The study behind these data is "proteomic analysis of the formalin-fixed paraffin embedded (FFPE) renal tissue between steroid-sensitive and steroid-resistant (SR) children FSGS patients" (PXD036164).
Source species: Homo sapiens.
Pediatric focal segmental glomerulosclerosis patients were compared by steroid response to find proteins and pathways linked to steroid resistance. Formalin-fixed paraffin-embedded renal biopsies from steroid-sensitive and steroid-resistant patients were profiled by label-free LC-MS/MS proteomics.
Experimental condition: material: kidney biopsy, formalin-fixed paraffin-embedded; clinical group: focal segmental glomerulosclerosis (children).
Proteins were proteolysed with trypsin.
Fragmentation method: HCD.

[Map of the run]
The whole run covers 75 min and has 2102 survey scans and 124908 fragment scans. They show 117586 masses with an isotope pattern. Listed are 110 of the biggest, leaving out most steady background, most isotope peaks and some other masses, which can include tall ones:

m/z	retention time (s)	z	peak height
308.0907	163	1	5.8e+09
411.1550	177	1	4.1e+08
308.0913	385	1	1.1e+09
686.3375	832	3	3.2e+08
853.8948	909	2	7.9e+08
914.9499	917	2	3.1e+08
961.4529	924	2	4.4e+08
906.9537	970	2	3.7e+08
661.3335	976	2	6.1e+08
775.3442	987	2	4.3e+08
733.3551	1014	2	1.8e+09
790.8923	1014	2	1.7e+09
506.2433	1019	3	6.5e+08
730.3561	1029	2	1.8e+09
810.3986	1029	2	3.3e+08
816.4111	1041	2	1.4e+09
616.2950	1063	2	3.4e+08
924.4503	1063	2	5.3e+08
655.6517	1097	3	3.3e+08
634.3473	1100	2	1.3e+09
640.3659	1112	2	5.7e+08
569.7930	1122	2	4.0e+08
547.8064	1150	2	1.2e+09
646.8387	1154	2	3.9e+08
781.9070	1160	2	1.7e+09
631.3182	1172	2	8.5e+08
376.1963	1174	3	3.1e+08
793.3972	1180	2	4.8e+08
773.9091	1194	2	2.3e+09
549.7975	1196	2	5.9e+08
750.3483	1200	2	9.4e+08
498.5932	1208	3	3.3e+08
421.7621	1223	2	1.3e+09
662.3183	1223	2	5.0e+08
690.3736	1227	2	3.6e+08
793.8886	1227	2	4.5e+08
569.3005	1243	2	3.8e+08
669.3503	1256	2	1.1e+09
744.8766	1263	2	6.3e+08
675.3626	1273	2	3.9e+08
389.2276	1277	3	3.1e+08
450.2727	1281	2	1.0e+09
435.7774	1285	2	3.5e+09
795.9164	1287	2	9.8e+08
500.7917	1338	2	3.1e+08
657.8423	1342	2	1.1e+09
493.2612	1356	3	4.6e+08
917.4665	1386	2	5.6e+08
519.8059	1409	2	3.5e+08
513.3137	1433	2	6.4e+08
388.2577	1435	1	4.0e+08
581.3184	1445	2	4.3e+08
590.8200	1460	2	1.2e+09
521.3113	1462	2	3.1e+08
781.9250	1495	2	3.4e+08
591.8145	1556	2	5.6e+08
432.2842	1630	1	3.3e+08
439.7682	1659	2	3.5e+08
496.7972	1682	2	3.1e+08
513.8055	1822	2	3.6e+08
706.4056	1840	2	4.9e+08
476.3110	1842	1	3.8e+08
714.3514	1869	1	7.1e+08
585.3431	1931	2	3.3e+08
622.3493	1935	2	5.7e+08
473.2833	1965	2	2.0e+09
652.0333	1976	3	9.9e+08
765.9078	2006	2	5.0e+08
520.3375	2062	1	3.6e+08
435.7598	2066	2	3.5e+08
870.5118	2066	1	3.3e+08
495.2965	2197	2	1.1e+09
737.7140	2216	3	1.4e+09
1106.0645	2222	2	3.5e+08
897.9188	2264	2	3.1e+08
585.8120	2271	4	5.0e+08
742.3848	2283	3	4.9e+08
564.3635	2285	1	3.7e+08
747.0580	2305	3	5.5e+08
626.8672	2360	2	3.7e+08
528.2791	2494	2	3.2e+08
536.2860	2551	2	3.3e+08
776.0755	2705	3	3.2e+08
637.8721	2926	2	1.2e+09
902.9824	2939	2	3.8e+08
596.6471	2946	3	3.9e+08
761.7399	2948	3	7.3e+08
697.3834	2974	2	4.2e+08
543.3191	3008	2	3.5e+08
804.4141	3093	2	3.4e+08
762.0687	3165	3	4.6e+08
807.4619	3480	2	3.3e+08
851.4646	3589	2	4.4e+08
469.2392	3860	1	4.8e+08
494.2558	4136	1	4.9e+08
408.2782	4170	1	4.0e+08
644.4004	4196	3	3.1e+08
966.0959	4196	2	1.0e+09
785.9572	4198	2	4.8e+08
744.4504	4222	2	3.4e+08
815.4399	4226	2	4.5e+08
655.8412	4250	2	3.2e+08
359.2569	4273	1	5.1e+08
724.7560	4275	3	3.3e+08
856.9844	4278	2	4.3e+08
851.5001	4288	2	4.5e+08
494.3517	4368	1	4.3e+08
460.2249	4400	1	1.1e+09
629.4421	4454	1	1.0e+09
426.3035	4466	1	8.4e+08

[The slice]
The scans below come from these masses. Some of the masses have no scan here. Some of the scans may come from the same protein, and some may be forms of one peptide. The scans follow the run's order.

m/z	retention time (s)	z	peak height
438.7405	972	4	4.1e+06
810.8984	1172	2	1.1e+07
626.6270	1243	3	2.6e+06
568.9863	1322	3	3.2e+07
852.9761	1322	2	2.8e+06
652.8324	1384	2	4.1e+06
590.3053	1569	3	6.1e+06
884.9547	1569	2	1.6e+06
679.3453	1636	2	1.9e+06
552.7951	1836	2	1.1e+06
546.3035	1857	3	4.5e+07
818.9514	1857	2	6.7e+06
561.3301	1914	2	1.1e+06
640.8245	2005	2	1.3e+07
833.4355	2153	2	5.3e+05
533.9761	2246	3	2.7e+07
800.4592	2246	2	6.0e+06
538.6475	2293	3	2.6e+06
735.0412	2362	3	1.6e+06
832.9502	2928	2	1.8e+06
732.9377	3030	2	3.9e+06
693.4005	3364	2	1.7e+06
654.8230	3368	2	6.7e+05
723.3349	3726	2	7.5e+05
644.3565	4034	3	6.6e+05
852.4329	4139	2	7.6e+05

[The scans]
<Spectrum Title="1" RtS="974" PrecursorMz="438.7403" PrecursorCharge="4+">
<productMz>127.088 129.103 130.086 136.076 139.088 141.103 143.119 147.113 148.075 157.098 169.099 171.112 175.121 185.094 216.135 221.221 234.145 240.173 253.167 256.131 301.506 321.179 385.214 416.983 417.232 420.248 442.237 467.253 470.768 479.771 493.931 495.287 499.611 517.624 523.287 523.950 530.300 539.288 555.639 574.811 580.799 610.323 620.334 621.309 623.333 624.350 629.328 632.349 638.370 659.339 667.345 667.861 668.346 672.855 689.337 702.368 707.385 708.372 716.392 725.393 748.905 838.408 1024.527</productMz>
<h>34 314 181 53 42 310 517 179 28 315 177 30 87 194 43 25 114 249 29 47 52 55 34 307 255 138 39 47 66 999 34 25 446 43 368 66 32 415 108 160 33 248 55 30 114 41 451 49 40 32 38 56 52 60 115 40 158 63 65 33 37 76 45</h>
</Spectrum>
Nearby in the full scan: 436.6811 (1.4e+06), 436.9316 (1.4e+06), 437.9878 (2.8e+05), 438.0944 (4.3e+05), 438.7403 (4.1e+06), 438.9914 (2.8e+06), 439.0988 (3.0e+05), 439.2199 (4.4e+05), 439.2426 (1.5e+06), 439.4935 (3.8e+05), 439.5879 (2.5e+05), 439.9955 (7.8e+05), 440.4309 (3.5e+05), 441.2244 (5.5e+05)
Matches:
* SPAPK(me)PSDLRPGDVSSK | highly likely, 85%
From: Caldesmon (CALD1, Q05682)
Labelled peaks: y9²⁺ (479.771); y12²⁺ (629.328); y14³⁺ (499.611); int PK(me)PSD (539.288); y15³⁺ (523.287); a2 (157.098); y1-H2O (129.103); int PA-CO (141.103); y16⁴⁺ (416.983); y16⁴⁺ isotope (417.232); int PK(me) (240.173); b2 (185.094); y1-NH3 (130.086); y1 (147.113); int PA (169.099); b14-H2O²⁺ (707.385); y4 (420.248); y7 (689.337); y2 (234.145); y16³⁺ (555.639); y9-H2O²⁺ (470.768); b14²⁺ (716.392); y3 (321.179); y13³⁺ (467.253); b3 (256.131); y2-H2O (216.135); y14²⁺ (748.905); y11²⁺ (580.799); b5 (495.287)

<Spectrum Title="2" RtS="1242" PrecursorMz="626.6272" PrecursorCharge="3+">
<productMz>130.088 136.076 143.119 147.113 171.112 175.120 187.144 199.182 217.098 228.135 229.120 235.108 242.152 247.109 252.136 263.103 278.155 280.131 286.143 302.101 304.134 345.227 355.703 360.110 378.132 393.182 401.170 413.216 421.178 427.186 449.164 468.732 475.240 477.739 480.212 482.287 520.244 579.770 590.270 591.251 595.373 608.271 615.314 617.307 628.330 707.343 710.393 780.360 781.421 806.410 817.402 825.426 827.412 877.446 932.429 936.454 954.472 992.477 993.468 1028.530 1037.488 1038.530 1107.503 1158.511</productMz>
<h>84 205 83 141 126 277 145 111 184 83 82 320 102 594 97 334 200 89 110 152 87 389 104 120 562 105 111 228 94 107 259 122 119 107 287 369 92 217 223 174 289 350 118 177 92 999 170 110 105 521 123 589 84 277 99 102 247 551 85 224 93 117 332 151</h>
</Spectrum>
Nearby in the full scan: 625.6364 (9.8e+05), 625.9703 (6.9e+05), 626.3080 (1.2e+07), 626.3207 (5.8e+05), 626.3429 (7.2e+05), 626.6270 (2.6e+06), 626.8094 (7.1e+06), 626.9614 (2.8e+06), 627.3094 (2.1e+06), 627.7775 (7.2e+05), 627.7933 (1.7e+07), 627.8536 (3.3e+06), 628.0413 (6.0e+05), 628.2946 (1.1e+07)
Matches:
* (cam)-YMGLPTPEDNLDHYR | less likely, 35%
From: Dipeptidyl peptidase 4 (DPP4, P27487), if the peptide is right
Labelled peaks: y1 (175.120); y4 (590.270); y9²⁺ (579.770); imm Y (136.076); y9 (1158.511); b7 (817.402); y3 (475.240); y7 (932.429)

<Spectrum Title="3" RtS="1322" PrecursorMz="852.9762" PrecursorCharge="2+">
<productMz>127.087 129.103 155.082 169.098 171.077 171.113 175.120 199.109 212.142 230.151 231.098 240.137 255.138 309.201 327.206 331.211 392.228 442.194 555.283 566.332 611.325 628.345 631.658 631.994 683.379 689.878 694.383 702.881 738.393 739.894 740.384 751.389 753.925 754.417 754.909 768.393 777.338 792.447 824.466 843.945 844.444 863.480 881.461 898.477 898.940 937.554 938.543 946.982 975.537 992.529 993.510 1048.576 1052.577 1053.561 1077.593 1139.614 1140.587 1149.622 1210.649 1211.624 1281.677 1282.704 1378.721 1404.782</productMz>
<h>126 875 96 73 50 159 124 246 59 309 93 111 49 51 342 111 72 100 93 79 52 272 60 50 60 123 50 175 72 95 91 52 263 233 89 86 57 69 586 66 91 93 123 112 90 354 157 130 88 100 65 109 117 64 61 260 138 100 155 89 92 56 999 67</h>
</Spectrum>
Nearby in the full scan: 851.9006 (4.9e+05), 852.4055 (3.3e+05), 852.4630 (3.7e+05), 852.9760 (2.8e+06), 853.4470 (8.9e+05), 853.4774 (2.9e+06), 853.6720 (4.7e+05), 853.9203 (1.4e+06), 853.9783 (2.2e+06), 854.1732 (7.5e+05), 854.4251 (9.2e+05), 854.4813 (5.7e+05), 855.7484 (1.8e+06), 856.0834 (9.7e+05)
Matches:
* PTKPAASDLPVPAEGVR | almost certain, 99%
From: Caldesmon (CALD1, Q05682)
Labelled peaks: y14 (1378.721); y8 (824.466); y9 (937.554); b3 (327.206); int TK (230.151); y6 (628.345); y15²⁺ (753.925); y11 (1139.614); b2 (199.109); a2 (171.113); y12 (1210.649); y1 (175.120); y14²⁺ (689.878); y10 (1052.577); y3 (331.211); int PAA (240.137); int PAASD (442.194); int PAASDL (555.283); y13 (1281.677); b8 (768.393); b6 (566.332); int PA (169.098); b11 (1077.593); int TK-H2O (212.142); y6-NH3 (611.325)

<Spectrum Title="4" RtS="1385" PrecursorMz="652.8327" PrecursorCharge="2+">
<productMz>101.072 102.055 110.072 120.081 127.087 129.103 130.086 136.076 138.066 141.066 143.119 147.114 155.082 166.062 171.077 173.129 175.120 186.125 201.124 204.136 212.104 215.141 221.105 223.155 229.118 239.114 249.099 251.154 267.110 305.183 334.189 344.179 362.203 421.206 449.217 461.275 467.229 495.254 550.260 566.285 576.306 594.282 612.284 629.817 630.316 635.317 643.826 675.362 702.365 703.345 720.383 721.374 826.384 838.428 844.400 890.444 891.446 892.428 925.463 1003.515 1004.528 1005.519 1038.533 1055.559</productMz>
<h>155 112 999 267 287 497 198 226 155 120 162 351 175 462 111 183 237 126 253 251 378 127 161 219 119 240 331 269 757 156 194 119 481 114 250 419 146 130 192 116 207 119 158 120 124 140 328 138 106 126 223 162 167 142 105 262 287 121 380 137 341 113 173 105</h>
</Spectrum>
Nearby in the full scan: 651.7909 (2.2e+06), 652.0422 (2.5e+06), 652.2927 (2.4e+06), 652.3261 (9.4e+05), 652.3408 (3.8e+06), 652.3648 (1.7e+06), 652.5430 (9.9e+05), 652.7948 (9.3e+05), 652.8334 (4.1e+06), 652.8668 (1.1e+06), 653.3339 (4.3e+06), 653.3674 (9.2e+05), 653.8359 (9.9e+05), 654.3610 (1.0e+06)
Matches:
* (fo)-HTLSYVDVGTGK | highly likely, 90%
From: Succinate dehydrogenase [ubiquinone] flavoprotein subunit, mitochondrial (SDHA, P31040)
Labelled peaks: imm H (110.072); b2 (267.110); y1-H2O (129.103); y4 (362.203); b1 (166.062); y5 (461.275); y9 (925.463); y1 (147.114); b2-H2O (249.099); parent-H2O²⁺ (643.826); int LS (201.124); y2 (204.136); b4-H2O (449.217); a2 (239.114); imm Y (136.076); y6 (576.306); y1-NH3 (130.086); int LS-CO (173.129); y10 (1038.533); b7-H2O (826.384); b5-H2O (612.284); y3 (305.183); a1 (138.066); b4 (467.229); y8 (838.428); y7 (675.362); int TL (215.141); y2-H2O (186.125); b7 (844.400)

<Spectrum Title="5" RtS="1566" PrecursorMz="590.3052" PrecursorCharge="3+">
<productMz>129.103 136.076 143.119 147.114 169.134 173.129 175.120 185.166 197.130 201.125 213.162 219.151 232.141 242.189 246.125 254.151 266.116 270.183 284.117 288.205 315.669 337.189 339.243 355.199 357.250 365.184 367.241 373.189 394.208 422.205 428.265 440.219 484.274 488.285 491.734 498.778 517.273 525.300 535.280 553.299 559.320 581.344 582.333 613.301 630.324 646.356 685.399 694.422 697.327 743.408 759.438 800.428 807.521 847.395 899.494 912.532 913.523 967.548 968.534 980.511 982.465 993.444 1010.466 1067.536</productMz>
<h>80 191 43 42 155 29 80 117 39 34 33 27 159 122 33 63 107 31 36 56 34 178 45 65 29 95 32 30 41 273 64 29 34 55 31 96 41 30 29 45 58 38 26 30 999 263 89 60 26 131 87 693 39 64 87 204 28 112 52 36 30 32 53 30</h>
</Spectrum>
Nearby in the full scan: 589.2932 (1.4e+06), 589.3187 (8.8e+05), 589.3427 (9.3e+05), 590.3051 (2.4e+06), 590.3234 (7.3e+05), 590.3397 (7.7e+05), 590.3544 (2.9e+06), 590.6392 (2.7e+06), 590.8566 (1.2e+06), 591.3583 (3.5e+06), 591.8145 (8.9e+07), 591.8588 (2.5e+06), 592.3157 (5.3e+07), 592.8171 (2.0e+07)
Matches: none found

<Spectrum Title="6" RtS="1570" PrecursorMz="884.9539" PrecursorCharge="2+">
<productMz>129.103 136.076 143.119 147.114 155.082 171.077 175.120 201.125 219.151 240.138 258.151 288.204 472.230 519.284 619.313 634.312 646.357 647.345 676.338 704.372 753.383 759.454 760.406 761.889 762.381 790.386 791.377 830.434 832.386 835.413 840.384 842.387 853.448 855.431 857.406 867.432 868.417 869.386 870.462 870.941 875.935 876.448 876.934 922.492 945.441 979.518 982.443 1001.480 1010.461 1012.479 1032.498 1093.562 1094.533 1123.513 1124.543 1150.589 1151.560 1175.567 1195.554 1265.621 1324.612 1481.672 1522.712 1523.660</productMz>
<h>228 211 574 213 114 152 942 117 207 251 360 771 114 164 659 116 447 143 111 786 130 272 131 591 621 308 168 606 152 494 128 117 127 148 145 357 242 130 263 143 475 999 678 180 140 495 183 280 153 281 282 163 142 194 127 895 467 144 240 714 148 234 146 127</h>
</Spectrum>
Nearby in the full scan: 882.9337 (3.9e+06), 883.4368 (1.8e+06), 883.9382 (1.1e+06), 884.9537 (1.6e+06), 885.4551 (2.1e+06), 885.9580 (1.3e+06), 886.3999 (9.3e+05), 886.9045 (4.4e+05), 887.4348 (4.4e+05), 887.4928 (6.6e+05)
Matches: unknown

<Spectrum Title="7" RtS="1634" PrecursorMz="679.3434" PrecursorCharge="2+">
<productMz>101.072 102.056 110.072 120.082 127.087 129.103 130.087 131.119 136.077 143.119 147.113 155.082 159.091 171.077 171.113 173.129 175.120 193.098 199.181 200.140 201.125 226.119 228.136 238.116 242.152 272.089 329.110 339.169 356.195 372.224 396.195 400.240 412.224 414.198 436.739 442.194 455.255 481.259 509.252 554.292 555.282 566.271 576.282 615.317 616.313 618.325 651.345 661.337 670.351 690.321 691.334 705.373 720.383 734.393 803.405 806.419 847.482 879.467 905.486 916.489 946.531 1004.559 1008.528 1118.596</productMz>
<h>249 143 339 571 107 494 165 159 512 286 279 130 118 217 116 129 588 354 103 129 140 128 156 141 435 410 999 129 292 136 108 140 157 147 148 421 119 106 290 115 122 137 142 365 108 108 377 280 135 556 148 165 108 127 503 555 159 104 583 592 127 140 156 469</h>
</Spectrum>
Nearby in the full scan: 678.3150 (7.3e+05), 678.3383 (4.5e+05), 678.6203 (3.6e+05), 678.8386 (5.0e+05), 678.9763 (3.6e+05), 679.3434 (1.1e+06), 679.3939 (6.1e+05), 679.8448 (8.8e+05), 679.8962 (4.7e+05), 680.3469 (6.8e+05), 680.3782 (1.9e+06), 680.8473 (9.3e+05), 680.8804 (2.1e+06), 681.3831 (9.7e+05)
Matches:
* (fo)-GEGGILINSQGER | highly likely, 90%
From: Succinate dehydrogenase [ubiquinone] flavoprotein subunit, mitochondrial (SDHA, P31040)
Labelled peaks: b4 (329.110); y8 (916.489); y1 (175.120); y6 (690.321); y7 (803.405); b5 (442.194); b3 (272.089); imm Q (101.072); int GGI (228.136); a5 (414.198); imm E (102.056); y5 (576.282); b6 (555.282)

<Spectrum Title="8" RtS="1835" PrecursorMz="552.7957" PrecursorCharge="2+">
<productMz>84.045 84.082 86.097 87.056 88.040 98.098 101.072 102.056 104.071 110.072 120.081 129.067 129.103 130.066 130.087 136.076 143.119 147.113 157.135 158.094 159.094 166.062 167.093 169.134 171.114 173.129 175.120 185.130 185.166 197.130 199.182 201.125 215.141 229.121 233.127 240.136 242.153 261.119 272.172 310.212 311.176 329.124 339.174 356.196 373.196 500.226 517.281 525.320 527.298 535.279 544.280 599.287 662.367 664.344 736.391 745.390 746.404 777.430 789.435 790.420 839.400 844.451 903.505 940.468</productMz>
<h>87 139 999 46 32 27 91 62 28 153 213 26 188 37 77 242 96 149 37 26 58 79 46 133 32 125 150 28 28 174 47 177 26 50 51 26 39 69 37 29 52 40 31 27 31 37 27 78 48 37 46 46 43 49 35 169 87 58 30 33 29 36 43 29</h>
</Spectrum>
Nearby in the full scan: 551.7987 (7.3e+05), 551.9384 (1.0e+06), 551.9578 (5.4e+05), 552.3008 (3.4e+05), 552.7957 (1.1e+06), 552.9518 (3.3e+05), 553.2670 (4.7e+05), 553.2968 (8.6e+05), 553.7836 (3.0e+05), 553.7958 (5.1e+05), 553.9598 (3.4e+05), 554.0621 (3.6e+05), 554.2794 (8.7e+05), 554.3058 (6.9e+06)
Matches:
* YPVPSEWVK | highly likely, 95%
From: Stonin-2 (STON2, Q8WXE9)
Labelled peaks: imm Y (136.076); y1-H2O (129.103); y6 (745.390); y1 (147.113); imm K-NH3 (84.082); imm E-H2O (84.045); y1-NH3 (130.087); b2 (261.119); imm E (102.056); imm W (159.094); a2 (233.127); b5 (544.280); y7 (844.451); y6²⁺ (373.196); b8-H2O (940.468)

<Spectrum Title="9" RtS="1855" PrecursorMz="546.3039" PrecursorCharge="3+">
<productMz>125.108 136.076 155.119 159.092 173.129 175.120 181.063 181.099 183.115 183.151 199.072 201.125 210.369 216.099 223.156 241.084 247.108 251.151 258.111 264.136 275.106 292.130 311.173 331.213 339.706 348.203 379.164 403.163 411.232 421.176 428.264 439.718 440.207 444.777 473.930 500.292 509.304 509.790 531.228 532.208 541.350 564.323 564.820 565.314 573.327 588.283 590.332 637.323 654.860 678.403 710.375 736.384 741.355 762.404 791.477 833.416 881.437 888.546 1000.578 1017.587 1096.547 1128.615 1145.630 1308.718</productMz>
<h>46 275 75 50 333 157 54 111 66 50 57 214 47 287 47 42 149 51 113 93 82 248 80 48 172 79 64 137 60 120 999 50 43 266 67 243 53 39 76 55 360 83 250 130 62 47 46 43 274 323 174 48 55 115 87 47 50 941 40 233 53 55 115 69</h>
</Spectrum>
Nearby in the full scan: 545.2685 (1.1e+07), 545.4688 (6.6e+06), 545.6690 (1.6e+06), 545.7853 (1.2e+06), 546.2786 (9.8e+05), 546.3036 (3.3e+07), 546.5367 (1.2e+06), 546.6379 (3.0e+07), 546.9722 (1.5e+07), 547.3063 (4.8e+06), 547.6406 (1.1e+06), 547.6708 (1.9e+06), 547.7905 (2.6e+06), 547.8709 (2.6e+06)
Matches:
* LSQYQEPLHLPGVR | almost certain, 99%
From: Propionyl-CoA carboxylase alpha chain, mitochondrial (PCCA, P05165)
Labelled peaks: y4 (428.264); y8 (888.546); y5 (541.350); a2 (173.129); y6 (678.403); int SQ (216.099); imm Y (136.076); y11²⁺ (654.860); y8²⁺ (444.777); y10-NH3²⁺ (564.820); int QY (292.130); y9-H2O²⁺ (500.292); y9 (1017.587); b2 (201.125); y12-NH3²⁺ (710.375); y6²⁺ (339.706); y1 (175.120); int YQE-H2O (403.163); int YQE (421.176); y10 (1145.630); y13²⁺ (762.404); int QE (258.111); int QY-CO (264.136); y7 (791.477); y10-H2O²⁺ (564.323); b3-H2O (311.173); int PLH (348.203); y11 (1308.718); b2-H2O (183.115); int SQY (379.164); y10²⁺ (573.327); y4-NH3 (411.232); y10-NH3 (1128.615); b9 (1096.547); y9²⁺ (509.304); int LH (251.151); y3 (331.213); int LH-CO (223.156)

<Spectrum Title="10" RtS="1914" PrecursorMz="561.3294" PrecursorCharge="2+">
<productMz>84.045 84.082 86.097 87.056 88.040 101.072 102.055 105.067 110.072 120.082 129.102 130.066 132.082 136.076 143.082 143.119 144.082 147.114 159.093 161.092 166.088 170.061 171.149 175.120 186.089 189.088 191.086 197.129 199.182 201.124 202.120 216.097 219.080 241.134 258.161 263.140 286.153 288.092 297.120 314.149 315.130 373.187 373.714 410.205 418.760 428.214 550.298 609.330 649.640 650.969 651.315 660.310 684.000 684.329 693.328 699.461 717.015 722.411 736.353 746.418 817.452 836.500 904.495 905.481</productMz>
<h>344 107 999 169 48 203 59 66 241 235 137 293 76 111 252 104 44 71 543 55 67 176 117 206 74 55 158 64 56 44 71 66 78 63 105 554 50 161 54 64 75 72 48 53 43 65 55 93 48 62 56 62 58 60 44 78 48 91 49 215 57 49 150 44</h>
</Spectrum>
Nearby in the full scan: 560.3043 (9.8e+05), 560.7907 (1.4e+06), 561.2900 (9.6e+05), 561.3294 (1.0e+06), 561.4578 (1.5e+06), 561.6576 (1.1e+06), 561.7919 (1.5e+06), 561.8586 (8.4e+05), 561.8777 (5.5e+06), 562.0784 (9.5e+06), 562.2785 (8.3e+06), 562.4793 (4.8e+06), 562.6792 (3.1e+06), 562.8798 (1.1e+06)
Matches: no reliable match

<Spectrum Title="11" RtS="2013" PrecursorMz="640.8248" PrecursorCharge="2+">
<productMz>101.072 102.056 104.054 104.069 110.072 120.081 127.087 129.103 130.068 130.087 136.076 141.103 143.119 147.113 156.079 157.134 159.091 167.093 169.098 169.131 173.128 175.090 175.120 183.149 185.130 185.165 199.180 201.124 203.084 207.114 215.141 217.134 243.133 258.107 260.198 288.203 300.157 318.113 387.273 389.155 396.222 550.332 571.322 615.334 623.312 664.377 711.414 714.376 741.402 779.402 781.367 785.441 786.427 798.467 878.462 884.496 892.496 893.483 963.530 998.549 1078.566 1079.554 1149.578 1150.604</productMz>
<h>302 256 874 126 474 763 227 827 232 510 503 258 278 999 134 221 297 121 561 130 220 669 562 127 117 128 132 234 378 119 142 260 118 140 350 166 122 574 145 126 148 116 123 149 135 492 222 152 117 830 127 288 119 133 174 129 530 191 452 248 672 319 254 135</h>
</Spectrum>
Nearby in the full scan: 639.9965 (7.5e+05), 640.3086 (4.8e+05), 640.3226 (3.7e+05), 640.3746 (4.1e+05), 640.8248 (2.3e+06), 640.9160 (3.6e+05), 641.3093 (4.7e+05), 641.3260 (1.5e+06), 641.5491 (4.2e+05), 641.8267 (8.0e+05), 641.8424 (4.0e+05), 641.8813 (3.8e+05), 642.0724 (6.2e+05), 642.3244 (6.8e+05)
Matches:
* MADALDNYVIR | almost certain, 99%
From: Propionyl-CoA carboxylase alpha chain, mitochondrial (PCCA, P05165)
Labelled peaks: imm M (104.054); y6 (779.402); y9 (1078.566); a2 (175.090); b3 (318.113); y1 (175.120); y7 (892.496); imm Y (136.076); y5 (664.377); y8 (963.530); b2 (203.084); y10 (1149.578); y2 (288.203); y3 (387.273); b4 (389.155); int DAL (300.157); y4 (550.332)

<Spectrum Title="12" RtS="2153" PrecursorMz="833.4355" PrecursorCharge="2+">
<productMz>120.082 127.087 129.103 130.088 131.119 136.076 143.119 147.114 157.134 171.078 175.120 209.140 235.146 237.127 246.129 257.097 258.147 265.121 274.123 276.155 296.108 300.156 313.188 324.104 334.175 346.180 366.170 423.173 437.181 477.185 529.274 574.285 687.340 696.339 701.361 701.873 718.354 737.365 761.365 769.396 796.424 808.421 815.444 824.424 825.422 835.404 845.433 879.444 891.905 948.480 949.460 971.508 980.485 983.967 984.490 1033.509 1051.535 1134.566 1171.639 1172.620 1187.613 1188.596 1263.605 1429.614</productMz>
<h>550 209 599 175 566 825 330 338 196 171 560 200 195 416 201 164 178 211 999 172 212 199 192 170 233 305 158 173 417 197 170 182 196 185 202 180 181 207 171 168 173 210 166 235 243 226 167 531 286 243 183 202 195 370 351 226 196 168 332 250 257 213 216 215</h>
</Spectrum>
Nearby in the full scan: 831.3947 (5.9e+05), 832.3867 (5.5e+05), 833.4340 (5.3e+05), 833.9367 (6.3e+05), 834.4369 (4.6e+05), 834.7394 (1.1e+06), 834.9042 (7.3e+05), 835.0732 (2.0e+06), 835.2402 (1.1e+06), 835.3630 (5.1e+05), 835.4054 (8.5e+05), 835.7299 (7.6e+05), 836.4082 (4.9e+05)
Matches: unknown

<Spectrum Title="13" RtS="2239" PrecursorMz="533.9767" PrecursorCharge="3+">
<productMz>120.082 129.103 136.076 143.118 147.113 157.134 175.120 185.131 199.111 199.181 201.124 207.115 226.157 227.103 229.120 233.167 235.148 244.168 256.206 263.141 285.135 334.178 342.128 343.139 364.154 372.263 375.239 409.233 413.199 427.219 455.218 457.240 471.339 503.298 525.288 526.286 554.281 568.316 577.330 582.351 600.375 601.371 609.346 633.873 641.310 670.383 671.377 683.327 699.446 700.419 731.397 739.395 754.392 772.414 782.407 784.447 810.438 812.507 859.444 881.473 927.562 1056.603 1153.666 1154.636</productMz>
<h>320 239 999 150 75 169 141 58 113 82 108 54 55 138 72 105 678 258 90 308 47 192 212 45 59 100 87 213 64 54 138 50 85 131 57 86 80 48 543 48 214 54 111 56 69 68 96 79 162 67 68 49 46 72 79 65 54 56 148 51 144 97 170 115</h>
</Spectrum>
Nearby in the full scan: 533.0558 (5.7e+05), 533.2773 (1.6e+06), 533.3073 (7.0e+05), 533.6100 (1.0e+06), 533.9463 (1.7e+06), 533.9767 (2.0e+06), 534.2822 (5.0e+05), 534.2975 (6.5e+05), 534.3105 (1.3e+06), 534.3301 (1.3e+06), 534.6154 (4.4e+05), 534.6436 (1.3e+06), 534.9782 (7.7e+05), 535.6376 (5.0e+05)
Matches:
* VYALPEDLVEVKPK | almost certain, 99%
From: Plastin-3 (PLS3, P13797)
Labelled peaks: imm Y (136.076); a2 (235.148); y10²⁺ (577.330); b2 (263.141); y2 (244.168); y1-H2O (129.103); y5 (600.375); b3 (334.178); y10 (1153.666); int AL-CO (157.134); y6 (699.446); y8 (927.562); int LPED (455.218); int PE (227.103); int PE-CO (199.111); int DL-CO (201.124); y3 (372.263); y9 (1056.603); int PEDLVE (683.327); y1 (147.113); int DL (229.120); int AL (185.131); y11²⁺ (633.873); y2-H2O (226.157)
Probably mixed in: FHQLDIDDLQSIR [z=3] - y1 (175.120); b2 (285.135); y3 (375.239); b3 (413.199); y4 (503.298); b5 (641.310); b6 (754.392)

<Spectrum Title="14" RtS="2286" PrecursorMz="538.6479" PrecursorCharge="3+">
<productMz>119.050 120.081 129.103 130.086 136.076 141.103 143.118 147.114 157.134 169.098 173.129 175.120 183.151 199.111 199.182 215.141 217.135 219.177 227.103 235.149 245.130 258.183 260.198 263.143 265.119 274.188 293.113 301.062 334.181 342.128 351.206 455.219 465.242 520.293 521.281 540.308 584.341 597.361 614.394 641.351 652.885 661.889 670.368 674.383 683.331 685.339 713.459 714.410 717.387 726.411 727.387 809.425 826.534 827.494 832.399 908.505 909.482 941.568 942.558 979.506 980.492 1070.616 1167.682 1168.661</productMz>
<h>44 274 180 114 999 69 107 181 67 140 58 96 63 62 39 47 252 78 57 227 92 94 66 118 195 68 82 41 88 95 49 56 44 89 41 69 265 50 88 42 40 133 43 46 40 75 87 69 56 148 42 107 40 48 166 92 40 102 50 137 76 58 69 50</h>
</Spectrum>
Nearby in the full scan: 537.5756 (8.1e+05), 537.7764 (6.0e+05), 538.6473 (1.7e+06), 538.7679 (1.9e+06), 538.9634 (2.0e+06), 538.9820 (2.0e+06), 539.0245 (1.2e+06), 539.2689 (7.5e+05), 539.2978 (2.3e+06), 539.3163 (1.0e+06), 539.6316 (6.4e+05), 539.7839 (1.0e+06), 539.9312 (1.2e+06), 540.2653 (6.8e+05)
Matches:
* VYALPEDLVEVK(me)PK | about even, 45%
* VYALPEDLVE(me)VKPK | less likely, 15%
The fragments leave the site open.
From: Plastin-3 (PLS3, P13797), if the peptide is right
Labelled peaks (best match): imm Y (136.076); y10²⁺ (584.341); a2 (235.149); y1 (147.114); y1-H2O (129.103); b2 (263.143); y1-NH3 (130.086); y8 (941.568); b2-H2O (245.130); y5 (614.394); b3 (334.181); y6 (713.459); y10 (1167.682); y9 (1070.616); int LPED (455.219); y5-NH3 (597.361); y7 (826.534); int PEDLVE (683.331)

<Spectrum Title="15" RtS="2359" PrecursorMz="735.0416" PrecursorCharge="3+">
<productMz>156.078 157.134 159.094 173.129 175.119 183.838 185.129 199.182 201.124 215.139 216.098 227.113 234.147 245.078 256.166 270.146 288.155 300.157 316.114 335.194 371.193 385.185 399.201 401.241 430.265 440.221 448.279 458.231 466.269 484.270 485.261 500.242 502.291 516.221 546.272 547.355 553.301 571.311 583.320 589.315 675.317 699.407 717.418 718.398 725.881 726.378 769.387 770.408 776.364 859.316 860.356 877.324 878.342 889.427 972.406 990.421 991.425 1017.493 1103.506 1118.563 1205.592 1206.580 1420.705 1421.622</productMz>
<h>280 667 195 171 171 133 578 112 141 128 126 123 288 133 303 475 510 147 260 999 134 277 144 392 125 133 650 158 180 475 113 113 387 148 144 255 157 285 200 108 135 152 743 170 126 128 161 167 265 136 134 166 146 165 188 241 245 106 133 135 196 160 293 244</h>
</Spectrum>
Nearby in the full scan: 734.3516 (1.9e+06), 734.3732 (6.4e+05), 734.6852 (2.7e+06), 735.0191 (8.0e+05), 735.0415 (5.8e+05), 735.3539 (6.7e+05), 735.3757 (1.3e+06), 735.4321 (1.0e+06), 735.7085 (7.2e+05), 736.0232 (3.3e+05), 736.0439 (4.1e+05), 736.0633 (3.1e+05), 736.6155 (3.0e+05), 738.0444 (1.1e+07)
Matches:
* ALALDEAVSQSTQITEFHDK | almost certain, 98%
From: Microtubule-actin cross-linking factor 1, isoforms 1/2/3/4/5 (MACF1, Q9UPN3)
Labelled peaks: a2 (157.134); b2 (185.129); b5 (484.270); b3 (256.166); y12 (1420.705); y6 (776.364); int DEA (316.114); y10 (1205.592); b5-H2O (466.269); int ALD (300.157); y3 (399.201); y4 (546.272); y5 (675.317); y9 (1118.563); y8-H2O²⁺ (500.242); y8 (1017.493)

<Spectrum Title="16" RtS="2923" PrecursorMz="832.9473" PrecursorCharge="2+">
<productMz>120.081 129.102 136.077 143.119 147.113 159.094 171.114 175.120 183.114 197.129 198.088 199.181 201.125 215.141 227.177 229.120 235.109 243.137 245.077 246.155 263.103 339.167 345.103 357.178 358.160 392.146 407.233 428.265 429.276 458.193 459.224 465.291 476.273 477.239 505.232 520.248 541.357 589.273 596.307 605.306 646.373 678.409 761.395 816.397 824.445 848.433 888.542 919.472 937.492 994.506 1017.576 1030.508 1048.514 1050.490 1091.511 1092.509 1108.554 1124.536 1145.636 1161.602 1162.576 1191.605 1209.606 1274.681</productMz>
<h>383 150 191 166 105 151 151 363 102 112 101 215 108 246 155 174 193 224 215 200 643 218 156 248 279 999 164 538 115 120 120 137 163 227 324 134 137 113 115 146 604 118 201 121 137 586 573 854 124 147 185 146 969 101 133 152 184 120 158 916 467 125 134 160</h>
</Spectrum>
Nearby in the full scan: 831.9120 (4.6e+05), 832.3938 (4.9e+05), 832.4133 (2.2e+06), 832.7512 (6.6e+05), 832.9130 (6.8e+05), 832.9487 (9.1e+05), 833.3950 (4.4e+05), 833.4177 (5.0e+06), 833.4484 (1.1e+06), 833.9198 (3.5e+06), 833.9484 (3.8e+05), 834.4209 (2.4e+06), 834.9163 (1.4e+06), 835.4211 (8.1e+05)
Relative to scan 9, the neutral mass is about 27.99 Da heavier. Recurring here: that scan's y1, y4, y6, y8, y9 and y10. Moved by the same mass: that scan's b2 to 229.120, b9 to 1124.536.
Matches:
* (fo)-LSQYQEPLHLPGVR | about even, 55%
From: Propionyl-CoA carboxylase alpha chain, mitochondrial (PCCA, P05165), if the peptide is right
Labelled peaks: y8 (888.542); y4 (428.265); y1 (175.120); b3 (357.178); b3-H2O (339.167); imm Y (136.077); y9 (1017.576); b2 (229.120); y10 (1145.636); b4 (520.248); b9 (1124.536); y6 (678.409); a2 (201.125)

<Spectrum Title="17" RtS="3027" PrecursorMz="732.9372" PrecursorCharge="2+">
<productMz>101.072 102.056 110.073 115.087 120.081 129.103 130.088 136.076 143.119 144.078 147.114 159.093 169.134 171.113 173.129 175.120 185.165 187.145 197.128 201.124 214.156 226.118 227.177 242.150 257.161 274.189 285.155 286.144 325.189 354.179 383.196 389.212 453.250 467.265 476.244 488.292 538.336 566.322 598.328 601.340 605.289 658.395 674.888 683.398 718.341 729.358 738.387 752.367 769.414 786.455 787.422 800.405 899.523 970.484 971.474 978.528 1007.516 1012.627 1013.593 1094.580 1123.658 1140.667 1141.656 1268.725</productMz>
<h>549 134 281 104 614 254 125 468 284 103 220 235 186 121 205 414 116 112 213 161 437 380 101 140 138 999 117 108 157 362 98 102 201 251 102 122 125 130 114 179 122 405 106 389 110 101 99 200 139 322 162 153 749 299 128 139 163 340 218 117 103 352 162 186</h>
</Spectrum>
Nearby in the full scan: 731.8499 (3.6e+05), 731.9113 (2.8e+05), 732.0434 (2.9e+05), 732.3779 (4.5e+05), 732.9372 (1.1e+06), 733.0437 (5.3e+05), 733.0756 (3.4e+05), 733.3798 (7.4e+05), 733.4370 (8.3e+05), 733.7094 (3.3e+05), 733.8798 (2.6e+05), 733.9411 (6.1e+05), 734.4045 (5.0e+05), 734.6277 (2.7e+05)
Matches:
* VPQQILQGLVDVR | almost certain, 99%
From: Monoacylglycerol lipase ABHD6 (ABHD6, Q9BV23)
Labelled peaks: y2 (274.189); y8 (899.523); imm Q (101.072); y1 (175.120); y6 (658.395); y12²⁺ (683.398); int PQQ (354.179); y10 (1140.667); y9 (1012.627); y7 (786.455); int PQQI (467.265); b2 (197.128); b4 (453.250); a2 (169.134); y11 (1268.725); b3 (325.189); y7-NH3 (769.414); y2-NH3 (257.161); b5 (566.322); a5 (538.336); y4 (488.292); y12-NH3²⁺ (674.888); y10-NH3 (1123.658); y3 (389.212)

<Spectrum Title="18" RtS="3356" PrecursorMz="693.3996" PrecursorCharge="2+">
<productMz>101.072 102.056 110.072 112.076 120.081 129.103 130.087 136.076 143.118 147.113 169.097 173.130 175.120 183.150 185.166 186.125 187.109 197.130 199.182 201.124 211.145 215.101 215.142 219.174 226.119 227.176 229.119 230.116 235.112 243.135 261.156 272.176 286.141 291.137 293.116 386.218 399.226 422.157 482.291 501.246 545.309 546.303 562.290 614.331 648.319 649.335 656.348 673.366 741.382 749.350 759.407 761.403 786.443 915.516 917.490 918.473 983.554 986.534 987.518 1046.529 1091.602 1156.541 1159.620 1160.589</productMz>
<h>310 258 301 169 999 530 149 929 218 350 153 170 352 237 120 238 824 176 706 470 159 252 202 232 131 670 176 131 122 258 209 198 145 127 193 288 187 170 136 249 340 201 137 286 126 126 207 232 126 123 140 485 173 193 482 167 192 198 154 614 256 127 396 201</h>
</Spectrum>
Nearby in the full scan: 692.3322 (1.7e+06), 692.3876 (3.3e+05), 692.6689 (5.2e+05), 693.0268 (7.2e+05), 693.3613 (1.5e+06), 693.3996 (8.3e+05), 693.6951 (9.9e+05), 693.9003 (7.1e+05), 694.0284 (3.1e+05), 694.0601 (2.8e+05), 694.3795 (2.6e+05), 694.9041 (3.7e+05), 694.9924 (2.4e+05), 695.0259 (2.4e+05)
Matches:
* LLIEK(fo)FIDNPR | highly likely, 90%
From: Propionyl-CoA carboxylase alpha chain, mitochondrial (PCCA, P05165)
Labelled peaks: imm F (120.081); a2 (199.182); b2 (227.176); y8 (1046.529); y6 (761.403); y7 (917.490); y9 (1159.620); y1 (175.120); y3 (386.218); y5 (614.331); imm E (102.056); y4 (501.246); y2 (272.176); b8-NH3 (983.554); int IEK(fo) (399.226)

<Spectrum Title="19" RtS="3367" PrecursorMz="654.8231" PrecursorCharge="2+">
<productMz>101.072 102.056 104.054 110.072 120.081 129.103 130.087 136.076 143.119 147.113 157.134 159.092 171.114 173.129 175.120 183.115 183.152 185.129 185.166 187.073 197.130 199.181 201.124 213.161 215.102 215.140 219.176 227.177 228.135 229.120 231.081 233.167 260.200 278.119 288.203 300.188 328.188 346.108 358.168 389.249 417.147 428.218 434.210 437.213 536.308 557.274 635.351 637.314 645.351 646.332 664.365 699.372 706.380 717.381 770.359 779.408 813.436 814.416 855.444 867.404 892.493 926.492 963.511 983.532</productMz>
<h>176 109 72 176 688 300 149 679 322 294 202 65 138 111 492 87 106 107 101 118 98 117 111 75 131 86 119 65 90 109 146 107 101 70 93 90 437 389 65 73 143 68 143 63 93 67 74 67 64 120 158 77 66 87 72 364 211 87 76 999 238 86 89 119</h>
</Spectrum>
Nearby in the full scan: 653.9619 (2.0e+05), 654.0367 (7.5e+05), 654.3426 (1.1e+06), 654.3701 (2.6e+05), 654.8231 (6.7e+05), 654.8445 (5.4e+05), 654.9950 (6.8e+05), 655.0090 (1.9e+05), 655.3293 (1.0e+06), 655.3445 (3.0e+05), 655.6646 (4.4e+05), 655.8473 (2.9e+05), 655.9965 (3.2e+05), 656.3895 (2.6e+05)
Compared with scan 11, this peptide measures about 28.00 Da heavier. Shared peaks include that scan's y1, y2, y6 and y7. Moved by the same mass: scan 11's b2 to 231.081, b3 to 346.108, b4 to 417.147.
Matches:
* (fo)-MADALDNYVIR | highly likely, 85%
From: Propionyl-CoA carboxylase alpha chain, mitochondrial (PCCA, P05165)
Labelled peaks: imm Y (136.076); y1 (175.120); b3 (346.108); y6 (779.408); y7 (892.493); b2 (231.081); b4 (417.147); y2 (288.203); imm M (104.054)

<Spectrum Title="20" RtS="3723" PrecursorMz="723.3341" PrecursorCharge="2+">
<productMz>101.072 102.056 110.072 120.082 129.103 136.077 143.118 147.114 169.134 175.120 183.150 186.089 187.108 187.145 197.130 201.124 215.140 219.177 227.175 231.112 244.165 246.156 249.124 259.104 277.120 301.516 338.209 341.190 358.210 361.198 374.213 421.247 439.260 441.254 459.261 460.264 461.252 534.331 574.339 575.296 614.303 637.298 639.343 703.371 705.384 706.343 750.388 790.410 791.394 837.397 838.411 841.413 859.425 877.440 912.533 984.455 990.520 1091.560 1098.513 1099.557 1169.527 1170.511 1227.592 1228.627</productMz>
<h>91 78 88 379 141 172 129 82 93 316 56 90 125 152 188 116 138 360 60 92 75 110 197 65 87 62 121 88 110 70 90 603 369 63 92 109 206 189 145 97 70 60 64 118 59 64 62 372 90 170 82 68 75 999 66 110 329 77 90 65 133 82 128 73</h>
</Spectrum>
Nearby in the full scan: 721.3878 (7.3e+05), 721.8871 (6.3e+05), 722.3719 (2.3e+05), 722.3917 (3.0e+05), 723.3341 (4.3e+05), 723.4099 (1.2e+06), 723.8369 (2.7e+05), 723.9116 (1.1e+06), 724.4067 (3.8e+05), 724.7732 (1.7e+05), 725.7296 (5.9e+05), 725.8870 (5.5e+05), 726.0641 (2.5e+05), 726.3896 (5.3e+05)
Matches:
* EFANFDFDVWR | almost certain, 99%
From: Microtubule-actin cross-linking factor 1, isoforms 1/2/3/4/5 (MACF1, Q9UPN3)
Labelled peaks: imm F (120.082); y1 (175.120); a2 (249.124); y6 (837.397); y9 (1169.527); y7 (984.455); y3 (460.264); y4 (575.296); y8 (1098.513); b2 (277.120); a1 (102.056); y2 (361.198); b2-H2O (259.104)
Probably mixed in: QLLTLSSELSQAR [z=2] - y2 (246.156); y3 (374.213); y4 (461.252); y7 (790.410); y8 (877.440); y9 (990.520)

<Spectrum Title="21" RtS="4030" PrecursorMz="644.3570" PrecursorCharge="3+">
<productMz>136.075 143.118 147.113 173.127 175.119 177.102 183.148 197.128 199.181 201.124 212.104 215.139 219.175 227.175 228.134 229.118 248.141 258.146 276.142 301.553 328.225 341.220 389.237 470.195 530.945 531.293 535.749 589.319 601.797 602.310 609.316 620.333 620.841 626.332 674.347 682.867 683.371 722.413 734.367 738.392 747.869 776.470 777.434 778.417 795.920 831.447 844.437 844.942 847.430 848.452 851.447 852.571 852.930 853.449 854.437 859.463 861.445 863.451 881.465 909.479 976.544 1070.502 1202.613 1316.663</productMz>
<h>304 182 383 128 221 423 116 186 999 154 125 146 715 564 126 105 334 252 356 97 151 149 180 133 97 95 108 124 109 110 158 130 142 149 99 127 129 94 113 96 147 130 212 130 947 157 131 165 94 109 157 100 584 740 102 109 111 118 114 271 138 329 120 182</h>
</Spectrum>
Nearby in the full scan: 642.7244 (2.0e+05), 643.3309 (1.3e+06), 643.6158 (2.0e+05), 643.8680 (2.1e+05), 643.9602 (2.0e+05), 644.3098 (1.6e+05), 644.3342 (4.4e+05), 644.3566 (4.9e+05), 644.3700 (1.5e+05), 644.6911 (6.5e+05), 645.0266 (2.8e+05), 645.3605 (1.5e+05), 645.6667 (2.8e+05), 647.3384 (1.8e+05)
Matches:
* ILNPEEIEK(me)YVAEIEK | about even, 55%
* ILNPEE(me)IEKYVAEIEK | less likely, 15%
* ILNPEEIE(me)KYVAEIEK | less likely, 15%
The fragments leave the site open.
From: Proteasome subunit alpha type-7 (PSMA7, O14818)
Labelled peaks (best match): a2 (199.181); y13²⁺ (795.920); y14²⁺ (852.930); b2 (227.175); y1 (147.113); imm Y (136.075); y15²⁺ (909.479); y2-H2O (258.146); y3 (389.237); y14-NH3²⁺ isotope (844.942); y7 (851.447); b3 (341.220); y8-NH3 (976.544); y14-NH3²⁺ (844.437); y11²⁺ isotope (683.371); y11²⁺ (682.867); y5 (589.319); y11-NH3²⁺ (674.347); y13³⁺ (530.945); y12-H2O²⁺ (738.392)

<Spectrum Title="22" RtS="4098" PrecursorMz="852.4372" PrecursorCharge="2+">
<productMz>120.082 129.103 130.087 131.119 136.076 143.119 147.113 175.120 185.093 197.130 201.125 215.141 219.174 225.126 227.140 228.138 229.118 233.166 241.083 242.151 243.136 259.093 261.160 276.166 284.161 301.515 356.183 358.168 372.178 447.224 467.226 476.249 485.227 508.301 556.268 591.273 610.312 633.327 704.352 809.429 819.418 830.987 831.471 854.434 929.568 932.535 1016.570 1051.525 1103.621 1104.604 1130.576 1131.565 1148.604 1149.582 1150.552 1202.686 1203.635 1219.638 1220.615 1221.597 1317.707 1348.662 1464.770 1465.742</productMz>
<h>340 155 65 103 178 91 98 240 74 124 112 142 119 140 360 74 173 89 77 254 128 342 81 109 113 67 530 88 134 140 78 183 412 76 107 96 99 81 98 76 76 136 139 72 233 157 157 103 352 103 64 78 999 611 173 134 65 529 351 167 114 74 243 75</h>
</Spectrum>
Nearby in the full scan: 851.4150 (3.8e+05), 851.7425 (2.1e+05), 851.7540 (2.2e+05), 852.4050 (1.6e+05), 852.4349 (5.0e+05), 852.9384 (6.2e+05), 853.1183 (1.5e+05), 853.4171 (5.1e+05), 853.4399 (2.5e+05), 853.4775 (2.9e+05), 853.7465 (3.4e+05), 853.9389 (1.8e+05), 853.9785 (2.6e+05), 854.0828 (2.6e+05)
Matches:
* (fo)-VVEEAPSIFLDAETR | highly likely, 90%
From: Propionyl-CoA carboxylase alpha chain, mitochondrial (PCCA, P05165)
Labelled peaks: y10 (1148.604); b3 (356.183); y11 (1219.638); b4 (485.227); b2 (227.140); imm F (120.082); y1 (175.120); y4 (476.249); int FLDA (447.224); y2 (276.166); b5 (556.268); y9 (1051.525); y11²⁺ (610.312); y6 (704.352); y5 (591.273); y10-NH3 (1131.565); y12 (1348.662); y10-H2O (1130.576)

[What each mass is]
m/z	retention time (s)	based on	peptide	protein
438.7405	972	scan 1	SPAPK(me)PSDLRPGDVSSK	CALD1
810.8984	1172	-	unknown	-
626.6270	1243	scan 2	(cam)-YMGLPTPEDNLDHYR (only a guess)	DPP4, if the peptide is right
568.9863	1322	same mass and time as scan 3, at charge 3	PTKPAASDLPVPAEGVR	CALD1
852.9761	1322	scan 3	PTKPAASDLPVPAEGVR	CALD1
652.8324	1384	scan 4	(fo)-HTLSYVDVGTGK	SDHA
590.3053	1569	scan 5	unknown	-
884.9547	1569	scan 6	unknown	-
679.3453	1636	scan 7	(fo)-GEGGILINSQGER	SDHA
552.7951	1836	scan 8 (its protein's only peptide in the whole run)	YPVPSEWVK	STON2 (rests on one peptide)
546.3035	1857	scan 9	LSQYQEPLHLPGVR	PCCA
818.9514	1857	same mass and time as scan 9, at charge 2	LSQYQEPLHLPGVR	PCCA
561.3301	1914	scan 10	unknown	-
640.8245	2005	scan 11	MADALDNYVIR	PCCA
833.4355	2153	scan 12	unknown	-
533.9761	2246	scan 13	VYALPEDLVEVKPK	PLS3
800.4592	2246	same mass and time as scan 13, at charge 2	VYALPEDLVEVKPK	PLS3
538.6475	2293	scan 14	VYALPEDLVEVK(me)PK (only a guess)	PLS3, if the peptide is right
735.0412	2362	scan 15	ALALDEAVSQSTQITEFHDK	MACF1
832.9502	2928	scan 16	(fo)-LSQYQEPLHLPGVR (uncertain)	PCCA, if the peptide is right
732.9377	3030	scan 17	VPQQILQGLVDVR	ABHD6
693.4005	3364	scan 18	LLIEK(fo)FIDNPR	PCCA
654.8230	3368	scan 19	(fo)-MADALDNYVIR	PCCA
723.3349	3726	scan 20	EFANFDFDVWR	MACF1
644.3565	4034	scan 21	ILNPEEIEK(me)YVAEIEK (site uncertain)	PSMA7
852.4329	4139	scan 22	(fo)-VVEEAPSIFLDAETR	PCCA

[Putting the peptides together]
- Scans 1 and 3: 2 peptides of Caldesmon (CALD1, Q05682). These scans cover residues 694-710 and 759-775 of its 793 residues.
- Scans 4 and 7: 2 peptides of Succinate dehydrogenase [ubiquinone] flavoprotein subunit, mitochondrial (SDHA, P31040). These scans cover residues 313-325 and 625-636 of its 664 residues.
- Scans 9, 11, 18, 19 and 22: 4 peptides of Propionyl-CoA carboxylase alpha chain, mitochondrial (PCCA, P05165). These scans cover residues 258-268, 299-313, 417-430 and 466-476 of its 728 residues. Scan 16 may belong here too.
- Scans 15 and 20: 2 peptides of Microtubule-actin cross-linking factor 1, isoforms 1/2/3/4/5 (MACF1, Q9UPN3). These scans cover residues 5880-5899 and 7022-7032 of its 7388 residues.